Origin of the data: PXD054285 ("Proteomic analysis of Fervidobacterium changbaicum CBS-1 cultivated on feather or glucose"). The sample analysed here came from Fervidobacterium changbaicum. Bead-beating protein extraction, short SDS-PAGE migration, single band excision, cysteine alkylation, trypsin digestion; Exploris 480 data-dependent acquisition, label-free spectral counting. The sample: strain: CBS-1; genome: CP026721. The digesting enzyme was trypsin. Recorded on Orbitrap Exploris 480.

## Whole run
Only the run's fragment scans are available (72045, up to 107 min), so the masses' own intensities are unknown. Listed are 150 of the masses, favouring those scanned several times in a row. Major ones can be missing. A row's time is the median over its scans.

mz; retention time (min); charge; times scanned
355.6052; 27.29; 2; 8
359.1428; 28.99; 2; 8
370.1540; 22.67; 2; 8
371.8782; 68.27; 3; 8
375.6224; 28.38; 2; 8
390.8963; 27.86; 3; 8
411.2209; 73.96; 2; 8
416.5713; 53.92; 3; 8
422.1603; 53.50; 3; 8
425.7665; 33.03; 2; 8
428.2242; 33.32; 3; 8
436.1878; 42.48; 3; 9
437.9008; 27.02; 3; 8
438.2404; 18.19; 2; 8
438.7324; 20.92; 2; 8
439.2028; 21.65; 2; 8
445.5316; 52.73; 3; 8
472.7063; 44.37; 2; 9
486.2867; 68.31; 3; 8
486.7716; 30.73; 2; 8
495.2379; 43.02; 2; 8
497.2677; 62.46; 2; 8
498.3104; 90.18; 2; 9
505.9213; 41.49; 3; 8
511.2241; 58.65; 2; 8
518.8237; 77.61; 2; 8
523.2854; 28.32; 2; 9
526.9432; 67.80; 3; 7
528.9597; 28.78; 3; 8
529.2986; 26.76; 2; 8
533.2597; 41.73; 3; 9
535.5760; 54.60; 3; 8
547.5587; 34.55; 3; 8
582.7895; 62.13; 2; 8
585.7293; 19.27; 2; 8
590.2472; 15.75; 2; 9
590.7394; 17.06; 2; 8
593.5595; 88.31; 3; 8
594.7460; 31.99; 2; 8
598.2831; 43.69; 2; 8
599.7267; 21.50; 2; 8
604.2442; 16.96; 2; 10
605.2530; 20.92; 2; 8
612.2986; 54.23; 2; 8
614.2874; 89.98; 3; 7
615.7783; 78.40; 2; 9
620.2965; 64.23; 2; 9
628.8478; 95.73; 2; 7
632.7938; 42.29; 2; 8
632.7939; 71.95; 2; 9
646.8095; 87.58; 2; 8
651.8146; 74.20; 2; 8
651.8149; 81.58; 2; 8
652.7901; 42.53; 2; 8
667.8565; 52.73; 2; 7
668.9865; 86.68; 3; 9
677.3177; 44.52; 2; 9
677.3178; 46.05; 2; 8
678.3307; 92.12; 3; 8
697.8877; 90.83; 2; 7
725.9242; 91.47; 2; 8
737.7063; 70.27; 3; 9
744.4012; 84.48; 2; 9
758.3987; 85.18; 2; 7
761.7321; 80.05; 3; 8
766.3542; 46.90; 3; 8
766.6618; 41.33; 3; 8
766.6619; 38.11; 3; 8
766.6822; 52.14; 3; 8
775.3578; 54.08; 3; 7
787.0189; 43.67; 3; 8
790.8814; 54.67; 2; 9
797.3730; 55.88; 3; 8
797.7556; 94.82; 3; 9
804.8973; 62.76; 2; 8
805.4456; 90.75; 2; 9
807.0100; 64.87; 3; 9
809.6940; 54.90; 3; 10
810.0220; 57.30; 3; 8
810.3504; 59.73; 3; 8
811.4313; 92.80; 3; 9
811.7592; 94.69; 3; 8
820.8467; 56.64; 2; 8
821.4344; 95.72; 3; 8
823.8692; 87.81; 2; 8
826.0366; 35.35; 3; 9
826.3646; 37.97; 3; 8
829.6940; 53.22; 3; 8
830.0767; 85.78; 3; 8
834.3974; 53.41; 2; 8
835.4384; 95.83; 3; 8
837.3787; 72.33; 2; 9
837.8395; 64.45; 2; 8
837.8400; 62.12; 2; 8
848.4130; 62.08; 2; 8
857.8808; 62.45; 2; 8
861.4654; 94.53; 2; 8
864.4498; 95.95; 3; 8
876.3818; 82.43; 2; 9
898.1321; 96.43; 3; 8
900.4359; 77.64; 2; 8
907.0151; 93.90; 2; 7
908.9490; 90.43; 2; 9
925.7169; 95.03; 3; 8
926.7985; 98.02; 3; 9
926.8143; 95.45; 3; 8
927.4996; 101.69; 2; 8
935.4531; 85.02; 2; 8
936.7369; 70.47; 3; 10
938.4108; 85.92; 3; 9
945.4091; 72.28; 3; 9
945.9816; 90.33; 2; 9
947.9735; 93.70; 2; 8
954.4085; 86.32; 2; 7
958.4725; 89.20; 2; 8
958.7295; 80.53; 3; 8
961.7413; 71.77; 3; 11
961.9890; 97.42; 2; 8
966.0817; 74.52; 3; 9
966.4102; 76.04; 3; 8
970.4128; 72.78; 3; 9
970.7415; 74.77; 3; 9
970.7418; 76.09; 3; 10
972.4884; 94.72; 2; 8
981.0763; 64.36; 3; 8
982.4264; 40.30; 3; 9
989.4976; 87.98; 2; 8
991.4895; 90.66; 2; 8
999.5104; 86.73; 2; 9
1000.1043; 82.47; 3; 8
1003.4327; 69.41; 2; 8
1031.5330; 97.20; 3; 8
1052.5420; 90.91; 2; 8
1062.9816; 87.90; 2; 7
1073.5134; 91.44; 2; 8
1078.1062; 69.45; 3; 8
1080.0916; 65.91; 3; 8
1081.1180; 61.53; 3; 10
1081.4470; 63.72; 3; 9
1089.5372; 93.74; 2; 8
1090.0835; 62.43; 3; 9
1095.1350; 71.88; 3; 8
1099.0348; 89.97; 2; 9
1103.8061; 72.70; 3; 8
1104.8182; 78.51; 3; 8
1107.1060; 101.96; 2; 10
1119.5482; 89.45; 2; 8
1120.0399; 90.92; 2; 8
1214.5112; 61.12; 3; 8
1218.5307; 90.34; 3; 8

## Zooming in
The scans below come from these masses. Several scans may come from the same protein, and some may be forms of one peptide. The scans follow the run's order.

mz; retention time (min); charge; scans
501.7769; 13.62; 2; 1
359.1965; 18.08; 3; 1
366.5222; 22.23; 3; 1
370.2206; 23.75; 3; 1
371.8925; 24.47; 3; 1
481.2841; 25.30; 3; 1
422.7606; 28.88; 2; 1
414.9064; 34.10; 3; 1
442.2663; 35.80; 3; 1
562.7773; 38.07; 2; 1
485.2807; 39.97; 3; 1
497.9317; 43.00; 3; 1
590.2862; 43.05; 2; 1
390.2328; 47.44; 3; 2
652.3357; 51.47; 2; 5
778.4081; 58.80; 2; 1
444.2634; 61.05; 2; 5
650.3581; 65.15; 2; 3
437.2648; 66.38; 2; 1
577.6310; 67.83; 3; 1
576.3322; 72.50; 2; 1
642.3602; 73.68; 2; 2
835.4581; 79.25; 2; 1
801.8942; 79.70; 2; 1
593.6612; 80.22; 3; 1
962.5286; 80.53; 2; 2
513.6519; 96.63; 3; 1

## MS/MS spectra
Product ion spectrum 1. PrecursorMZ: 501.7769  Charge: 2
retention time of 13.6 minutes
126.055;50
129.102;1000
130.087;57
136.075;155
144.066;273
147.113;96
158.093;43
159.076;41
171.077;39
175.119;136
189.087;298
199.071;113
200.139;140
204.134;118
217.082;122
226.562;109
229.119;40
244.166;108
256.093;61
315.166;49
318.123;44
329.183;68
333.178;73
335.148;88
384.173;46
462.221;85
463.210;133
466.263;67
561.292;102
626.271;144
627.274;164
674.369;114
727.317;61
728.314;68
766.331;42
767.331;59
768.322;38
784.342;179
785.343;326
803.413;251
Annotated peaks: 147.113 -> y1 +K, 204.134 -> y2 +G, 333.178 -> y3 +E, 462.221 -> y4 +E, 561.292 -> y5 +V, 674.369 -> y6 +I, 803.413 -> y7 +E, 466.263 -> y8 2+ +K, 200.139 -> b2 +AK, 329.183 -> b3 +E, 129.102 -> y1-H2O, 130.087 -> y1-NH3, 315.166 -> y3-H2O
Likeliest peptide: AKEIVEEGK
Reliability: high
Also possible: n/a

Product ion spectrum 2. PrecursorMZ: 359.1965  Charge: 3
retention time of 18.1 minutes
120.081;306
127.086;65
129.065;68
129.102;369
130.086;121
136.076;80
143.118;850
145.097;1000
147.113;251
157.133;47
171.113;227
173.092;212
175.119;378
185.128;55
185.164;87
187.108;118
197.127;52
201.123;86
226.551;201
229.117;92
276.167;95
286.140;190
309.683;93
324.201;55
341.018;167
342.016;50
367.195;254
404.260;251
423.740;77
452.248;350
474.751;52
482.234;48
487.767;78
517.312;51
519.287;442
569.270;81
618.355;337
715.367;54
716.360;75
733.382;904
Annotated peaks: 175.119 -> y1 +R, 276.167 -> y2 +T, 404.260 -> y3 +K, 519.287 -> y4 +D, 618.355 -> y5 +V, 309.683 -> y5 2+, 733.382 -> y6 +D, 367.195 -> y6 2+, 423.740 -> y7 2+ +I, 452.248 -> y8 2+ +G, 487.767 -> y9 2+ +A, 173.092 -> b2 +TA, 715.367 -> y6-H2O, 716.360 -> y6-NH3, 145.097 -> a2, 129.065 -> int(AG), 143.118 -> int(GI-CO), 171.113 -> int(GI), 201.123 -> int(ID-CO), 229.117 -> int(ID), 286.140 -> int(GID)
Likeliest peptide: TAGIDVDKTR
Reliability: high
Also possible: n/a

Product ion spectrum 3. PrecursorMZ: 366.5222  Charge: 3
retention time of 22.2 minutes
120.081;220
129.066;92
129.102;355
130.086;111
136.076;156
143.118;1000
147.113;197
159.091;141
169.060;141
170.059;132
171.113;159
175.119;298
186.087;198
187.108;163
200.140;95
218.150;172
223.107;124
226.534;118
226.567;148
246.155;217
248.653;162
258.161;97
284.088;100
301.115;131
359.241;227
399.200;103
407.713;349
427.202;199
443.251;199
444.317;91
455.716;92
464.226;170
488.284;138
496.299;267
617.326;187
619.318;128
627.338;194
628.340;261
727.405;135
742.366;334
Annotated peaks: 175.119 -> y1 +R, 246.155 -> y2 +A, 359.241 -> y3 +I, 496.299 -> y4 +H, 248.653 -> y4 2+, 627.338 -> y5 +M, 742.366 -> y6 +D, 464.226 -> y8 2+ +GQ, 171.113 -> b2 +AV, 427.202 -> y7-NH3 2+, 455.716 -> y8-NH3 2+, 143.118 -> a2, 200.140 -> a3, 186.087 -> int(GQ), 301.115 -> int(GQD)
Likeliest peptide: AVGQDMHIAR
Reliability: high
Also possible: n/a

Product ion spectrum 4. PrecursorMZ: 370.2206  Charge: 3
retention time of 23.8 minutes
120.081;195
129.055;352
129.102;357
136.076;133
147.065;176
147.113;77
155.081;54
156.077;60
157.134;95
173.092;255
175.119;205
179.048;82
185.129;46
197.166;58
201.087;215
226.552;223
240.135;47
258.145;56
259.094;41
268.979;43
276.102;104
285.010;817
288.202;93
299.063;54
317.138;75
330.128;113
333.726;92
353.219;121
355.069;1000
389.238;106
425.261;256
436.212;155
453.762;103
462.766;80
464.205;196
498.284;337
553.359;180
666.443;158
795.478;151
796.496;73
Annotated peaks: 175.119 -> y1 +R, 288.202 -> y2 +L, 425.261 -> y3 +H, 553.359 -> y4 +K, 666.443 -> y5 +L, 333.726 -> y5 2+, 795.478 -> y6 +E, 462.766 -> y7 2+ +E, 498.284 -> y8 2+ +A, 185.129 -> b2 +IA, 389.238 -> y6-H2O 2+, 453.762 -> y7-H2O 2+, 157.134 -> a2, 330.128 -> int(AEE)
Likeliest peptide: IAEELKHLR
Reliability: high
Also possible: n/a

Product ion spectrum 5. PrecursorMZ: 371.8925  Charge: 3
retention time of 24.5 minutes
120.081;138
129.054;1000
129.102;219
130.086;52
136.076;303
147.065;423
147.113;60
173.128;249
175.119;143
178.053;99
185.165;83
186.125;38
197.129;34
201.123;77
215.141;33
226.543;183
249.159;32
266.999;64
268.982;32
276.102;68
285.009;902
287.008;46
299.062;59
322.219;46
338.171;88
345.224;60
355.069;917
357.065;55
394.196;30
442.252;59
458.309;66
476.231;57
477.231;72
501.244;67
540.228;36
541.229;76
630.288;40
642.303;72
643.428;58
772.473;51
Annotated peaks: 175.119 -> y1 +R, 345.224 -> y3 +AV, 458.309 -> y4 +I, 643.428 -> y6 +GK, 322.219 -> y6 2+, 772.473 -> y7 +E, 442.252 -> y8-H2O 2+, 185.165 -> a2
Likeliest peptide: IVEEGKIAVR
Reliability: fairly high
Also possible: n/a

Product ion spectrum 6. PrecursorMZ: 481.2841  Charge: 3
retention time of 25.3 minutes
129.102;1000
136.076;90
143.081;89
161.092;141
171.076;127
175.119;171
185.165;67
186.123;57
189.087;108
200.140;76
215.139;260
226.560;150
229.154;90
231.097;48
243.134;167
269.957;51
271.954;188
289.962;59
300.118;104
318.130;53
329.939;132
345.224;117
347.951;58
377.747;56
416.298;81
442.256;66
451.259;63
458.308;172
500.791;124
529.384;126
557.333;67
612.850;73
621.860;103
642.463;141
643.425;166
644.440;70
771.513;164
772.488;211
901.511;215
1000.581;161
Relative to scan 5, the neutral mass is about 328.17 Da heavier. Recurring here: that scan's y1, y3, y4 and y6.
Annotated peaks: 175.119 -> y1 +R, 345.224 -> y3 +AV, 458.308 -> y4 +I, 643.425 -> y6 +GK, 901.511 -> y8 +EE, 451.259 -> y8 2+, 1000.581 -> y9 +V, 500.791 -> y9 2+, 557.333 -> y10 2+ +I, 621.860 -> y11 2+ +E, 200.140 -> b2 +AK, 442.256 -> y8-H2O 2+, 612.850 -> y11-H2O 2+
Likeliest peptide: AKEIVEEGKIAVR
Reliability: high
Also possible: n/a

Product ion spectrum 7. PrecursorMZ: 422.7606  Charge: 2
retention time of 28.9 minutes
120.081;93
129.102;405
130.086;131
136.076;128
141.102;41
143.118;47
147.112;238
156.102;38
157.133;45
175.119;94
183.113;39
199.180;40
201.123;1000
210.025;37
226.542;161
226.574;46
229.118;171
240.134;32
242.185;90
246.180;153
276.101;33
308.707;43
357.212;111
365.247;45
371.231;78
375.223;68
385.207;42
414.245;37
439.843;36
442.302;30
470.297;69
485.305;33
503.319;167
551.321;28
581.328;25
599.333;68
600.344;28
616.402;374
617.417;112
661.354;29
Annotated peaks: 147.112 -> y1 +K, 246.180 -> y2 +V, 375.223 -> y3 +E, 503.319 -> y4 +K, 616.402 -> y5 +L, 308.707 -> y5 2+, 365.247 -> y6 2+ +I, 229.118 -> b2 +DI, 470.297 -> b4 +LK, 599.333 -> b5 +E, 129.102 -> y1-H2O, 130.086 -> y1-NH3, 357.212 -> y3-H2O, 485.305 -> y4-H2O, 581.328 -> b5-H2O, 201.123 -> a2, 442.302 -> a4, 414.245 -> prec-NH3 2+, 242.185 -> int(LK), 371.231 -> int(LKE)
Likeliest peptide: DILKEVK
Reliability: high
Also possible: n/a

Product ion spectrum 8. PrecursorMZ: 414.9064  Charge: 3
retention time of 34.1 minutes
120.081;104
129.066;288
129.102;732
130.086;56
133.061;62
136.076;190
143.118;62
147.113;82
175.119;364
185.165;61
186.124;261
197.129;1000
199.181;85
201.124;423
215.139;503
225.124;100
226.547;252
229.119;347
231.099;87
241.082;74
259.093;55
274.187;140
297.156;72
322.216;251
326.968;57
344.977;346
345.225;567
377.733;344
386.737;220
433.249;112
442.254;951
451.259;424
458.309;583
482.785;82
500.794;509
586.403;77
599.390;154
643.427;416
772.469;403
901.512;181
Relative to scan 5, this peptide measures about 129.04 Da heavier. The peaks in common include scan 5's y1, y3, y4, y6, y6 2+ and y7.
Annotated peaks: 175.119 -> y1 +R, 274.187 -> y2 +V, 345.225 -> y3 +A, 458.309 -> y4 +I, 586.403 -> y5 +K, 643.427 -> y6 +G, 322.216 -> y6 2+, 772.469 -> y7 +E, 386.737 -> y7 2+, 901.512 -> y8 +E, 451.259 -> y8 2+, 500.794 -> y9 2+ +V, 377.733 -> y7-H2O 2+, 442.254 -> y8-H2O 2+, 225.124 -> b2-H2O, 215.139 -> a2, 186.124 -> int(GK), 201.124 -> int(VE-CO), 229.119 -> int(VE), 231.099 -> int(EE-CO), 241.082 -> int(EE-H2O), 259.093 -> int(EE)
Likeliest peptide: EIVEEGKIAVR
Reliability: high
Also possible: n/a

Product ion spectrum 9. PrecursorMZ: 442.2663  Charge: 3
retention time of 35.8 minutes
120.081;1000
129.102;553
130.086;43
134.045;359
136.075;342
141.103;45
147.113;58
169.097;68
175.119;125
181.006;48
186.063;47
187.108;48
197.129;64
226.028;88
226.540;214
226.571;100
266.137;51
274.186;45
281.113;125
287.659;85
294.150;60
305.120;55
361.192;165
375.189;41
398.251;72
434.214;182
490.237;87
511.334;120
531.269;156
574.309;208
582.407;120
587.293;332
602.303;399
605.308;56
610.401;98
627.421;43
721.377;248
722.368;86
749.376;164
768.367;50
Annotated peaks: 175.119 -> y1 +R, 490.237 -> y3 +WE, 587.293 -> y4 +P, 294.150 -> y4 2+, 398.251 -> b3 +RQL, 511.334 -> b4 +I, 610.401 -> b5 +V, 582.407 -> a5
Likeliest peptide: RQLIVKPWER
Reliability: fairly high
Also possible: n/a

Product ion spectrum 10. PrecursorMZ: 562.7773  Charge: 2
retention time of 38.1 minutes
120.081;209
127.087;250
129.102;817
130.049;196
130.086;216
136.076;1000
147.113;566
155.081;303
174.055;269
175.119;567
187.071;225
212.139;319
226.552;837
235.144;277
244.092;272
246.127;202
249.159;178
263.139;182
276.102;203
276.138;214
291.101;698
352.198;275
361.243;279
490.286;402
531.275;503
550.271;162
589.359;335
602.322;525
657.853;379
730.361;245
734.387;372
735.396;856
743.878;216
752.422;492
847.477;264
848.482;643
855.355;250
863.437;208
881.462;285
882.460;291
Annotated peaks: 147.113 -> y1 +K, 361.243 -> y3 +TI, 490.286 -> y4 +E, 589.359 -> y5 +V, 752.422 -> y6 +Y, 881.462 -> y7 +E, 244.092 -> b3 +GGE, 129.102 -> y1-H2O, 130.086 -> y1-NH3, 735.396 -> y6-NH3, 136.076 -> Y immonium, 882.460 -> y7 iso1
Likeliest peptide: GGEEYVETIK
Reliability: high
Also possible: n/a

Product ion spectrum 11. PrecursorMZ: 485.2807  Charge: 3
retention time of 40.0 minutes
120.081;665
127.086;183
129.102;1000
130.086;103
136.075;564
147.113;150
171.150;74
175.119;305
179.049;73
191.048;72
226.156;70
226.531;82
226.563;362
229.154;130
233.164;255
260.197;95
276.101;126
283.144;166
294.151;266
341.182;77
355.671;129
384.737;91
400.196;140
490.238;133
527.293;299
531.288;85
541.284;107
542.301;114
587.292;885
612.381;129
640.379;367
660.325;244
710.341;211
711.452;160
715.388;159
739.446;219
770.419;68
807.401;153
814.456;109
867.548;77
Against scan 9, the neutral mass is about 129.04 Da heavier. The peaks in common include that scan's y1, y3, y4 and y4 2+. Moved by the same mass: that scan's b3 to 527.293 (b4 here), b4 to 640.379 (b5 here), b5 to 739.446 (b6 here).
Annotated peaks: 175.119 -> y1 +R, 490.238 -> y3 +WE, 587.292 -> y4 +P, 294.151 -> y4 2+, 715.388 -> y5 +K, 814.456 -> y6 +V, 527.293 -> b4, 640.379 -> b5 +I, 739.446 -> b6 +V, 867.548 -> b7 +K, 612.381 -> a5, 711.452 -> a6
Likeliest peptide: ERQLIVKPWER
Reliability: high
Also possible: n/a

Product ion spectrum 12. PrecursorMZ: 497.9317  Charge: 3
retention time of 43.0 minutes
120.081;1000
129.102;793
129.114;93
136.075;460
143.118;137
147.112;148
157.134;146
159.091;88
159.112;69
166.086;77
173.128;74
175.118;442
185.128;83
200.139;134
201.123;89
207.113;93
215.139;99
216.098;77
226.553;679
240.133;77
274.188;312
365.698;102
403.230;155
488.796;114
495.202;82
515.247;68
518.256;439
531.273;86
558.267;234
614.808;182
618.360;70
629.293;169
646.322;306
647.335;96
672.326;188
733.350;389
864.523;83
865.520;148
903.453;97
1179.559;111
Annotated peaks: 175.118 -> y1 +R, 274.188 -> y2 +V, 403.230 -> y3 +E, 518.256 -> y4 +D, 646.322 -> y5 +Q, 733.350 -> y6 +S, 903.453 -> y8 +GL, 1179.559 -> y10 +FE, 185.128 -> b2 +IA, 629.293 -> y5-NH3, 157.134 -> a2, 173.128 -> int(LS-CO), 200.139 -> int(AK), 201.123 -> int(LS), 216.098 -> int(SQ), 120.081 -> F immonium, 129.114 -> R immonium
Likeliest peptide: IAKFEGLSQDEVR
Reliability: high
Also possible: n/a

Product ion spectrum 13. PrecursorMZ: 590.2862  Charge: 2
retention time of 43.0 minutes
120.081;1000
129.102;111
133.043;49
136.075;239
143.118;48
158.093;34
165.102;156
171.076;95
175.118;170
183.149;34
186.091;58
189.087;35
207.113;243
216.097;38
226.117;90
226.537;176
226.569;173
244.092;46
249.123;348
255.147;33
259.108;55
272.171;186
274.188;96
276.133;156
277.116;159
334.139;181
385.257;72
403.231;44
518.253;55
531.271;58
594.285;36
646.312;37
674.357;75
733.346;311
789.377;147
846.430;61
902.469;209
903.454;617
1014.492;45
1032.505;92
Against scan 12, the neutral mass is about 312.22 Da lighter. The peaks in common include that scan's y1, y2, y3, y4, y5, y6 and y8.
Annotated peaks: 175.118 -> y1 +R, 274.188 -> y2 +V, 403.231 -> y3 +E, 518.253 -> y4 +D, 646.312 -> y5 +Q, 733.346 -> y6 +S, 846.430 -> y7 +L, 903.454 -> y8 +G, 1032.505 -> y9 +E, 277.116 -> b2 +FE, 334.139 -> b3 +G, 158.093 -> y1-NH3, 1014.492 -> y9-H2O, 259.108 -> b2-H2O, 249.123 -> a2, 216.097 -> int(SQ), 244.092 -> int(QD), 120.081 -> F immonium
Likeliest peptide: FEGLSQDEVR
Reliability: high
Also possible: n/a

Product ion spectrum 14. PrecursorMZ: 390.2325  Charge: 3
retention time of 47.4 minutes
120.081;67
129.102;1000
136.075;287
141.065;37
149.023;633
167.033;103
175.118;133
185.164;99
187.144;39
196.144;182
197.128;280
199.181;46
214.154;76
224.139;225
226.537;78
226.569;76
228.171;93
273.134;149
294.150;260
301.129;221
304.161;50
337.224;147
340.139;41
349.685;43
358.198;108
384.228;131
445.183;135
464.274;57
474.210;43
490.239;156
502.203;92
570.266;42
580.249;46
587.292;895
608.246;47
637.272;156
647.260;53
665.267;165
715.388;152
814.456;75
Against scan 9, this peptide measures about 156.10 Da lighter. The peaks in common include that scan's y1, y3, y4 and y4 2+.
Annotated peaks: 175.118 -> y1 +R, 304.161 -> y2 +E, 490.239 -> y3 +W, 587.292 -> y4 +P, 294.150 -> y4 2+, 715.388 -> y5 +K, 358.198 -> y5 2+, 814.456 -> y6 +V, 464.274 -> y7 2+ +I, 570.266 -> y4-NH3, 349.685 -> y5-NH3 2+, 224.139 -> b2-H2O, 337.224 -> b3-H2O, 214.154 -> a2, 384.228 -> prec-H2O 3+
Likeliest peptide: QLIVKPWER
Reliability: high
Also possible: n/a

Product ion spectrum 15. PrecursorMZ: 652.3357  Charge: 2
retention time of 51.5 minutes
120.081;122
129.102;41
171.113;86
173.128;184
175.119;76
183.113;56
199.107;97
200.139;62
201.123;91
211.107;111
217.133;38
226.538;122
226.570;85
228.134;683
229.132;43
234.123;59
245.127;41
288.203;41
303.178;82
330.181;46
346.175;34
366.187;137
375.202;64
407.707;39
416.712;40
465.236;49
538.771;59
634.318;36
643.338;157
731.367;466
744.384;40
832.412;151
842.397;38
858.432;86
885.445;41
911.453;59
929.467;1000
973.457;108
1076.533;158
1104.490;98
Annotated peaks: 175.119 -> y1 +R, 303.178 -> y2 +Q, 634.318 -> y5 +TTE, 731.367 -> y6 +P, 366.187 -> y6 2+, 832.412 -> y7 +T, 416.712 -> y7 2+, 929.467 -> y8 +P, 465.236 -> y8 2+, 1076.533 -> y9 +F, 538.771 -> y9 2+, 228.134 -> b2 +IN, 375.202 -> b3 +F, 407.707 -> y7-H2O 2+, 911.453 -> y8-H2O, 211.107 -> b2-NH3, 200.139 -> a2, 171.113 -> int(PT-CO), 199.107 -> int(PT), 217.133 -> int(FP-CO), 245.127 -> int(FP), 346.175 -> int(FPT), 120.081 -> F immonium
Likeliest peptide: INFPTPTTEQR
Reliability: high
Also possible: n/a

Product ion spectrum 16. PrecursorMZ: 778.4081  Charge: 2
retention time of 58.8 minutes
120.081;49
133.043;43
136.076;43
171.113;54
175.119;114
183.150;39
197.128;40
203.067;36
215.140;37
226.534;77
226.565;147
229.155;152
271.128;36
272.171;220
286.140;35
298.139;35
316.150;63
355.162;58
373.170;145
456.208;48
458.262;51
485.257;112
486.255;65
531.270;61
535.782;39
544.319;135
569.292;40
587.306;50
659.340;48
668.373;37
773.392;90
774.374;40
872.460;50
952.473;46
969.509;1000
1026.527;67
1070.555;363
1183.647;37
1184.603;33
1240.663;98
Annotated peaks: 175.119 -> y1 +R, 544.319 -> y5, 659.340 -> y6 +D, 773.392 -> y7 +N, 872.460 -> y8 +V, 969.509 -> y9 +P, 485.257 -> y9 2+, 1070.555 -> y10 +T, 535.782 -> y10 2+, 1183.647 -> y11 +L, 1240.663 -> y12 +G, 203.067 -> b2 +SD, 316.150 -> b3 +L, 373.170 -> b4 +G, 486.255 -> b5 +L, 587.306 -> b6 +T, 952.473 -> y9-NH3, 668.373 -> y13-H2O 2+, 298.139 -> b3-H2O, 355.162 -> b4-H2O, 569.292 -> b6-H2O, 458.262 -> a5, 171.113 -> int(LG), 197.128 -> int(PV), 215.140 -> int(LT), 286.140 -> int(DLG)
Likeliest peptide: SDLGLTPVNDGNVVR
Reliability: high
Also possible: n/a

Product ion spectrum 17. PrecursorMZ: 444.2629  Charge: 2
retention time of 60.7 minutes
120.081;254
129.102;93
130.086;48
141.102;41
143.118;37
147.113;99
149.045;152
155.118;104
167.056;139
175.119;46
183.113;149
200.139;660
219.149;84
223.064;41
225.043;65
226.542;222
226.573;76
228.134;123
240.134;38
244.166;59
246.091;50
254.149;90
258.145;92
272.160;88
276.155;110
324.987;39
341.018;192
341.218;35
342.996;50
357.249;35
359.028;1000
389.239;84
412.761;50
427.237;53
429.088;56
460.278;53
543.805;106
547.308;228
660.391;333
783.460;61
Annotated peaks: 147.113 -> y1 +K, 276.155 -> y2 +E, 389.239 -> y3 +I, 460.278 -> y4 +A, 547.308 -> y5 +S, 660.391 -> y6 +L, 228.134 -> b2 +NL, 341.218 -> b3 +L, 129.102 -> y1-H2O, 130.086 -> y1-NH3, 258.145 -> y2-H2O, 200.139 -> a2, 254.149 -> int(LSA-H2O), 272.160 -> int(LSA)
Likeliest peptide: NLLSAIEK
Reliability: high
Also possible: n/a

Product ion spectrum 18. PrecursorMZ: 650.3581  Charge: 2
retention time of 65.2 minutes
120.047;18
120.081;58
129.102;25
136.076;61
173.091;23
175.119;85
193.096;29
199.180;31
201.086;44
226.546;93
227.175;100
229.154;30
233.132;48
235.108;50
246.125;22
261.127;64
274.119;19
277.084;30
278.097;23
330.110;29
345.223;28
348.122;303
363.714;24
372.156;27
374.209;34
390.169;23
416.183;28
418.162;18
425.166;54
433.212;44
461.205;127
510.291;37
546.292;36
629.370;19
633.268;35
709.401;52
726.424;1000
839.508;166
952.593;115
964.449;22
Annotated peaks: 175.119 -> y1 +R, 345.223 -> y3 +GL, 629.370 -> y6 +QGV, 726.424 -> y7 +P, 363.714 -> y7 2+, 839.508 -> y8 +L, 952.593 -> y9 +L, 201.086 -> b2 +AE, 348.122 -> b3 +M[Oxidation], 461.205 -> b4 +L, 709.401 -> y7-NH3, 330.110 -> b3-H2O, 510.291 -> b5-CH4SO, 173.091 -> a2, 433.212 -> a4, 199.180 -> int(LL-CO), 227.175 -> int(LL), 233.132 -> int(M[Oxidation]L-CO), 261.127 -> int(M[Oxidation]L), 277.084 -> int(EM[Oxidation]), 372.156 -> int(EM[Oxidation]L-H2O), 374.209 -> int(M[Oxidation]LL), 390.169 -> int(EM[Oxidation]L)
Likeliest peptide: AEM[Oxidation]LLPQGVGLR
Reliability: high
Also possible: n/a

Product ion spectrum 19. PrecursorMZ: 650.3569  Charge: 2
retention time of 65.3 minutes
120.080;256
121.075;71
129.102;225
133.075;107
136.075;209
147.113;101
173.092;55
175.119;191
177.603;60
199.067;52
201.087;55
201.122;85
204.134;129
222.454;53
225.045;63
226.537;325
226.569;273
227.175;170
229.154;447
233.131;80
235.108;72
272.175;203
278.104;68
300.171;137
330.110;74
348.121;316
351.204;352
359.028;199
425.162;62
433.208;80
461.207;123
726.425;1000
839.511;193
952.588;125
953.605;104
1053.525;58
The same precursor as scan 18 and at about the same time. Recurring here: scan 18's b2, b3, b4, y1, y7, y8 and y9.
Annotated peaks: 175.119 -> y1 +R, 726.425 -> y7, 839.511 -> y8 +L, 952.588 -> y9 +L, 201.087 -> b2 +AE, 348.121 -> b3 +M[Oxidation], 461.207 -> b4 +L, 330.110 -> b3-H2O, 173.092 -> a2, 433.208 -> a4
Likeliest peptide: AEM[Oxidation]LLPQGVGLR
Reliability: fairly high
Also possible: n/a

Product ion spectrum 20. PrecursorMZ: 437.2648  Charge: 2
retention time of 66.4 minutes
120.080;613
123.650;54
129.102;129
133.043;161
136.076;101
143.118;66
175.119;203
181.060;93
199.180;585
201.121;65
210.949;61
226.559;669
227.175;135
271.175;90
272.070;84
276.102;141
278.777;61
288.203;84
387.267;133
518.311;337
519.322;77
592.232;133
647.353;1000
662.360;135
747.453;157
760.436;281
Annotated peaks: 175.119 -> y1 +R, 288.203 -> y2 +I, 387.267 -> y3 +V, 518.311 -> y4 +M, 647.353 -> y5 +E, 760.436 -> y6 +L, 227.175 -> b2 +LL, 271.175 -> y2-NH3, 199.180 -> a2
Likeliest peptide: LLEMVIR
Reliability: high
Also possible: n/a

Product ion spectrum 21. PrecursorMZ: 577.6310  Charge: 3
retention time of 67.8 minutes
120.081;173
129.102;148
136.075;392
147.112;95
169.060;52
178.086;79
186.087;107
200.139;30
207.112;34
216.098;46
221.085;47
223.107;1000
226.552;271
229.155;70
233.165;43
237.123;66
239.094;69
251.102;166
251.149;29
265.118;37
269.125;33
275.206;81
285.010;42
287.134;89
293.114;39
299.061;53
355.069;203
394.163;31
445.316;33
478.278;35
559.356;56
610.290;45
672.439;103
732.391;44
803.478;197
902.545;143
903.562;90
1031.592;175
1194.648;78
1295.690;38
Annotated peaks: 147.112 -> y1 +K, 275.206 -> y2 +K, 445.316 -> y4 +AV, 559.356 -> y5 +N, 672.439 -> y6 +L, 803.478 -> y7 +M, 902.545 -> y8 +V, 1031.592 -> y9 +E, 1194.648 -> y10 +Y, 1295.690 -> y11 +T, 251.102 -> b2 +SY, 129.102 -> y1-H2O, 732.391 -> y13-NH3 2+, 223.107 -> a2, 186.087 -> int(AN), 216.098 -> int(NT), 237.123 -> int(TY-CO), 265.118 -> int(TY), 269.125 -> int(ANT-H2O), 287.134 -> int(ANT), 293.114 -> int(YE), 394.163 -> int(TYE), 136.075 -> Y immonium
Likeliest peptide: SYANTYEVMLNAVKK
Reliability: high
Also possible: n/a

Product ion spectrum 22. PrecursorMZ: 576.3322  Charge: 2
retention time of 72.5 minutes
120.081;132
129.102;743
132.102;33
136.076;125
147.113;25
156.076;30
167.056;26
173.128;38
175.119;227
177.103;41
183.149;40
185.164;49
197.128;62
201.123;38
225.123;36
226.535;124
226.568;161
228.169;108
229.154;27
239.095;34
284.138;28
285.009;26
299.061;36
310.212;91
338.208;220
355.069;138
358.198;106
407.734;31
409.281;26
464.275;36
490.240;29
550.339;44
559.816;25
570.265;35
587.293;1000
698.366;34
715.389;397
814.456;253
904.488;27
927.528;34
Relative to scan 14, the neutral mass is about 17.03 Da lighter. The peaks in common include scan 14's y1, y3, y4, y5, y5 2+, y6 and y7 2+.
Annotated peaks: 175.119 -> y1 +R, 490.240 -> y3 +WE, 587.293 -> y4 +P, 715.389 -> y5 +K, 358.198 -> y5 2+, 814.456 -> y6 +V, 407.734 -> y6 2+, 464.275 -> y7 2+ +I, 225.123 -> b2 +[Gln->pyro-Glu]-QL, 338.208 -> b3 +I, 570.265 -> y4-NH3, 698.366 -> y5-NH3, 197.128 -> a2, 310.212 -> a3, 228.169 -> int(VK), 284.138 -> int(PW)
Likeliest peptide: [Gln->pyro-Glu]-QLIVKPWER
Reliability: high
Also possible: n/a

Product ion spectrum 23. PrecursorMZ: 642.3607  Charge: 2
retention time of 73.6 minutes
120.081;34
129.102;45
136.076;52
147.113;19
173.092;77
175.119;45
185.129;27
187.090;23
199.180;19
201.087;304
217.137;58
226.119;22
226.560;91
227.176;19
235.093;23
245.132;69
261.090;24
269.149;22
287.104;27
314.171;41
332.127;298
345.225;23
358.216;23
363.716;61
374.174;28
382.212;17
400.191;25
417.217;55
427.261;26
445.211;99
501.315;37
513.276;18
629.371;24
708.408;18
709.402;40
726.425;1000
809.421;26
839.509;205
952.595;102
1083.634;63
Against scan 19, the neutral mass is about 15.99 Da lighter. Recurring here: that scan's b2, y1, y7, y8 and y9. Moved by the same mass: scan 19's b3 to 332.127, b4 to 445.211.
Annotated peaks: 175.119 -> y1 +R, 345.225 -> y3 +GL, 501.315 -> y5 +GV, 629.371 -> y6 +Q, 726.425 -> y7 +P, 363.716 -> y7 2+, 839.509 -> y8 +L, 952.595 -> y9 +L, 1083.634 -> y10 +M, 201.087 -> b2 +AE, 332.127 -> b3 +M, 445.211 -> b4 +L, 427.261 -> y4-NH3, 709.402 -> y7-NH3, 173.092 -> a2, 417.217 -> a4, 199.180 -> int(LL-CO), 217.137 -> int(ML-CO), 226.119 -> int(PQ), 227.176 -> int(LL), 245.132 -> int(ML), 261.090 -> int(EM), 358.216 -> int(MLL), 374.174 -> int(EML)
Likeliest peptide: AEMLLPQGVGLR
Reliability: high
Also possible: n/a

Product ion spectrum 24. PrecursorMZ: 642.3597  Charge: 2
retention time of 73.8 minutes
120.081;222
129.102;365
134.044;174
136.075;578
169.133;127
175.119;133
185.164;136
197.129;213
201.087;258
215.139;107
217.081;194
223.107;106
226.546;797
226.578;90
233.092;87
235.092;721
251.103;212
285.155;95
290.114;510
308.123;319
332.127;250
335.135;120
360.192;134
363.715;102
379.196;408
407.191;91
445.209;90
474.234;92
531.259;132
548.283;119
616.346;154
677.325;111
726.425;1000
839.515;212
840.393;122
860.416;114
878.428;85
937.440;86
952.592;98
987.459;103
The same precursor as scan 23 and at about the same time. Shared peaks include scan 23's b2, b3, b4, y1, y7, y7 2+, y8 and y9.
Annotated peaks: 175.119 -> y1 +R, 726.425 -> y7, 363.715 -> y7 2+, 839.515 -> y8 +L, 952.592 -> y9 +L, 201.087 -> b2 +AE, 332.127 -> b3 +M, 445.209 -> b4 +L, 285.155 -> int(QGV)
Likeliest peptide: AEMLLPQGVGLR
Reliability: fairly high
Also possible: n/a

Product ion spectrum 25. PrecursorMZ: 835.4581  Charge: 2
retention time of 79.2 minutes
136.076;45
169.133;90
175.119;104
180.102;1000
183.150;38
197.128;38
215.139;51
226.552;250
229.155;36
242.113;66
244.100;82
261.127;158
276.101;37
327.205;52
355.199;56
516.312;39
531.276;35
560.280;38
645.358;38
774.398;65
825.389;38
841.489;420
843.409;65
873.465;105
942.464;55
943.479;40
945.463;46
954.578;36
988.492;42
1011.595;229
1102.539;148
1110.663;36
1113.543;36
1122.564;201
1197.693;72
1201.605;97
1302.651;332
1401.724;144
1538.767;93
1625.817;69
Annotated peaks: 175.119 -> y1 +R, 841.489 -> y9, 954.578 -> y10 +I, 1011.595 -> y11 +G, 1110.663 -> y12 +V, 1197.693 -> y13 +S, 215.139 -> a2
Likeliest peptide: EITESVGIPTIGIGAGR
Reliability: fairly high
Also possible: n/a
Another precursor seems to contribute: IM[Oxidation]PSGITYSHVTVNDVEEIVER (3+), giving 261.127 -> b2, 516.312 -> y4, 645.358 -> y5, 774.398 -> y6, 873.465 -> y7, 988.492 -> y8, 1102.539 -> y9, 1201.605 -> y10, 1302.651 -> y11, 1401.724 -> y12, 1625.817 -> y14

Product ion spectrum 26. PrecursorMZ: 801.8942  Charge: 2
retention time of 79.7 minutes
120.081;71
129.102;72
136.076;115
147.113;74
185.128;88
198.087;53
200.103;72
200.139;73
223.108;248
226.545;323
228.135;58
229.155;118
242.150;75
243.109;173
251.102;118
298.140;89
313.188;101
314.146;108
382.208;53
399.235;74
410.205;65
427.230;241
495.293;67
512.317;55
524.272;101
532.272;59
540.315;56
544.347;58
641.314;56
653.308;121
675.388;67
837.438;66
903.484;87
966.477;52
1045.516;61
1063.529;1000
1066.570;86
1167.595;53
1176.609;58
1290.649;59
Compared with scan 21, the neutral mass is about 128.10 Da lighter. Recurring here: scan 21's b2 and y1. Moved by the same mass: scan 21's y6 to 544.347 (y5 here), y7 to 675.388 (y6 here), y9 to 903.484 (y8 here), y10 to 1066.570 (y9 here), y11 to 1167.595 (y10 here).
Annotated peaks: 147.113 -> y1 +K, 544.347 -> y5, 675.388 -> y6 +M, 903.484 -> y8 +EV, 1066.570 -> y9 +Y, 1167.595 -> y10 +T, 251.102 -> b2 +SY, 129.102 -> y1-H2O, 229.155 -> y2-NH3, 223.108 -> a2, 136.076 -> Y immonium
Likeliest peptide: SYANTYEVMLNAVK
Reliability: high
Also possible: n/a
Another precursor seems to contribute: IAQNIPEAIETFEK (2+), giving 185.128 -> b2, 313.188 -> b3, 427.230 -> b4, 524.272 -> y4, 540.315 -> b5, 837.438 -> y7, 966.477 -> y8, 1063.529 -> y9, 1176.609 -> y10, 1290.649 -> y11

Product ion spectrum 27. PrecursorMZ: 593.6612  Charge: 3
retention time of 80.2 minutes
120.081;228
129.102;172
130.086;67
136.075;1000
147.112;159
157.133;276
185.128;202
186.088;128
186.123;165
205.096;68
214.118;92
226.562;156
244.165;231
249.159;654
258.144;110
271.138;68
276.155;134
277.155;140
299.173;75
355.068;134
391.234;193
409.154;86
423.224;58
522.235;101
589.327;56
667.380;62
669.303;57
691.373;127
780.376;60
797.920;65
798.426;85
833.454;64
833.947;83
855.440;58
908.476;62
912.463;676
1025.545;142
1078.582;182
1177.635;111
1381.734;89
Annotated peaks: 147.112 -> y1 +K, 276.155 -> y2 +E, 423.224 -> y3 +F, 780.376 -> y6 +DEL, 908.476 -> y7 +K, 1078.582 -> y9 +GL, 1177.635 -> y10 +V, 589.327 -> y10 2+, 1381.734 -> y12 +GF, 691.373 -> y12 2+, 797.920 -> y14 2+ +NV, 833.454 -> y15 2+ +A, 185.128 -> b2 +IA, 299.173 -> b3 +N, 129.102 -> y1-H2O, 130.086 -> y1-NH3, 258.144 -> y2-H2O, 157.133 -> a2, 271.138 -> int(NVG), 120.081 -> F immonium, 798.426 -> y14 2+ iso1
Likeliest peptide: IANVGFVGLKDELFEK
Reliability: high
Also possible: n/a

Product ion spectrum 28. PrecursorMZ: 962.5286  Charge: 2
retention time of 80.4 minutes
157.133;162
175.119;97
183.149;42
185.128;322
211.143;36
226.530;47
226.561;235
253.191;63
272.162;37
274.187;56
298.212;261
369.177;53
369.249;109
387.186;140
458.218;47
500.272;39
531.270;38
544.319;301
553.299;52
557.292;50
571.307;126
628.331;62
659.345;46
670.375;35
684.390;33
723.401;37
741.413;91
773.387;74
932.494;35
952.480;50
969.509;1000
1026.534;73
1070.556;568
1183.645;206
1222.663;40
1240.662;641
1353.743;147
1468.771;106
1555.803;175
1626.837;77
Relative to scan 16, the neutral mass is about 368.24 Da heavier. Shared peaks include that scan's y1, y5, y6, y7, y9, y10, y11 and y12. Moved by the same mass: that scan's b2 to 571.307 (b6 here), b3 to 684.390 (b7 here), b4 to 741.413 (b8 here).
Annotated peaks: 175.119 -> y1 +R, 274.187 -> y2 +V, 544.319 -> y5 +GNV, 659.345 -> y6 +D, 773.387 -> y7 +N, 969.509 -> y9 +PV, 1070.556 -> y10 +T, 1183.645 -> y11 +L, 1240.662 -> y12 +G, 1353.743 -> y13 +L, 1468.771 -> y14 +D, 1555.803 -> y15 +S, 1626.837 -> y16 +A, 185.128 -> b2 +AI, 298.212 -> b3 +L, 369.249 -> b4 +A, 571.307 -> b6 +SD, 684.390 -> b7 +L, 741.413 -> b8 +G, 952.480 -> y9-NH3, 553.299 -> b6-H2O, 723.401 -> b8-H2O, 157.133 -> a2, 272.162 -> int(LAS), 387.186 -> int(LASD)
Likeliest peptide: AILASDLGLTPVNDGNVVR
Reliability: high
Also possible: n/a

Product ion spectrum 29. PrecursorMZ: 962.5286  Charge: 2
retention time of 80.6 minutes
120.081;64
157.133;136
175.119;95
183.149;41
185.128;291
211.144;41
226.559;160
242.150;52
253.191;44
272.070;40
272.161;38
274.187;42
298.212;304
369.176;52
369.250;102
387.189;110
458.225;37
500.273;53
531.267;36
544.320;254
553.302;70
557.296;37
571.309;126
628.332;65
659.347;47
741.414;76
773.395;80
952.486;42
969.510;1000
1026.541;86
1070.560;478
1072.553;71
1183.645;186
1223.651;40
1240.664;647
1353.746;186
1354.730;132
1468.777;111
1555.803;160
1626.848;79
The same precursor as scan 28 and at about the same time. Shared peaks include that scan's y9, y10, y11, y12, y13, y14, y15 and y16.
Annotated peaks: 175.119 -> y1 +R, 274.187 -> y2 +V, 544.320 -> y5 +GNV, 659.347 -> y6 +D, 773.395 -> y7 +N, 969.510 -> y9 +PV, 1070.560 -> y10 +T, 1183.645 -> y11 +L, 1240.664 -> y12 +G, 1353.746 -> y13 +L, 1468.777 -> y14 +D, 1555.803 -> y15 +S, 1626.848 -> y16 +A, 185.128 -> b2 +AI, 298.212 -> b3 +L, 369.250 -> b4 +A, 571.309 -> b6 +SD, 741.414 -> b8 +LG, 952.486 -> y9-NH3, 553.302 -> b6-H2O, 157.133 -> a2, 272.161 -> int(LAS), 387.189 -> int(LASD)
Likeliest peptide: AILASDLGLTPVNDGNVVR
Reliability: high
Also possible: n/a

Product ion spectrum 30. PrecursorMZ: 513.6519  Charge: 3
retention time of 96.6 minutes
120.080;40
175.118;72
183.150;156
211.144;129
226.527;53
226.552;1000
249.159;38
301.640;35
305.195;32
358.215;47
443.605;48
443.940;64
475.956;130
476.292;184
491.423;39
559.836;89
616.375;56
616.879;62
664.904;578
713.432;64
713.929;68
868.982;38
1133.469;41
Annotated peaks: 175.118 -> y1 +R, 559.836 -> y9 2+, 616.375 -> y10 2+ +L, 664.904 -> y11 2+ +P, 443.605 -> y11 3+, 713.432 -> y12 2+ +P, 475.956 -> y12 3+, 211.144 -> b2 +IP, 183.150 -> a2, 120.080 -> F immonium, 443.940 -> y11 3+ iso1, 476.292 -> y12 3+ iso1, 616.879 -> y10 2+ iso1, 713.929 -> y12 2+ iso1
Likeliest peptide: IPPLFLLSEVVRR
Reliability: fairly high
Also possible: n/a

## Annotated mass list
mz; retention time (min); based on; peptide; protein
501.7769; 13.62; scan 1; AKEIVEEGK; frr
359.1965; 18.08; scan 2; TAGIDVDKTR; ABC transporter permease (A0ABX5QT86)
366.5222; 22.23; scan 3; AVGQDMHIAR; ABC transporter permease (A0ABX5QT86)
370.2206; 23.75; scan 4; IAEELKHLR; frr
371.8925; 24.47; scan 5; IVEEGKIAVR; frr
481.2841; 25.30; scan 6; AKEIVEEGKIAVR; frr
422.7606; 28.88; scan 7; DILKEVK; frr
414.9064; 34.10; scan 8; EIVEEGKIAVR; frr
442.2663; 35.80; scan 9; RQLIVKPWER; frr
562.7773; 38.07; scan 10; GGEEYVETIK; panB
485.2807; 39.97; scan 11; ERQLIVKPWER; frr
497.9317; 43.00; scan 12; IAKFEGLSQDEVR; Phosphohydrolase (A0ABX5QU32)
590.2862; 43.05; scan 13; FEGLSQDEVR; Phosphohydrolase (A0ABX5QU32)
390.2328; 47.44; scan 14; QLIVKPWER; frr
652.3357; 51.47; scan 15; INFPTPTTEQR; frr
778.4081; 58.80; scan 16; SDLGLTPVNDGNVVR; frr
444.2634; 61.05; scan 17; NLLSAIEK; frr
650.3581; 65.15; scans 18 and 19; AEM[Oxidation]LLPQGVGLR; ABC transporter permease (A0ABX5QT86)
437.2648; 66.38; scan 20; LLEMVIR; HAD family hydrolase (A0ABX5QUH2)
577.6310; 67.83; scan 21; SYANTYEVMLNAVKK; panB
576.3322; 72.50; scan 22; [Gln->pyro-Glu]-QLIVKPWER; frr
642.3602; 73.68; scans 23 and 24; AEMLLPQGVGLR; ABC transporter permease (A0ABX5QT86)
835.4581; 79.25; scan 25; EITESVGIPTIGIGAGR; panB
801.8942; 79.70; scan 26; SYANTYEVMLNAVK; panB
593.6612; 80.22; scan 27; IANVGFVGLKDELFEK; Phosphohydrolase (A0ABX5QU32)
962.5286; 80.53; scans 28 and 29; AILASDLGLTPVNDGNVVR; frr
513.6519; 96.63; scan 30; IPPLFLLSEVVRR; ABC transporter permease (A0ABX5QT86)

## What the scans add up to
- Scans 1, 4, 5, 6, 7, 8, 9, 11, 14, 15, 16, 17, 22, 28 and 29: 13 peptides of Ribosome-recycling factor (frr, A0ABX5QU71). These scans cover residues 20-28, 61-109, 116-128 and 133-139 of its 184 residues.
- Scans 2, 3, 18, 19, 23, 24 and 30: 4 peptides of ABC transporter permease (CBS1_05980, A0ABX5QT86). These scans cover residues 35-47, 158-169 and 224-243 of its 356 residues.
- Scans 10, 21, 25 and 26: 4 peptides of 3-methyl-2-oxobutanoate hydroxymethyltransferase (panB, A0ABX5QUH6). These scans cover residues 112-121, 187-203 and 228-242 of its 260 residues.
- Scans 12, 13 and 27: 3 peptides of Phosphohydrolase (CBS1_08055, A0ABX5QU32). These scans cover residues 186-198 and 203-218 of its 318 residues.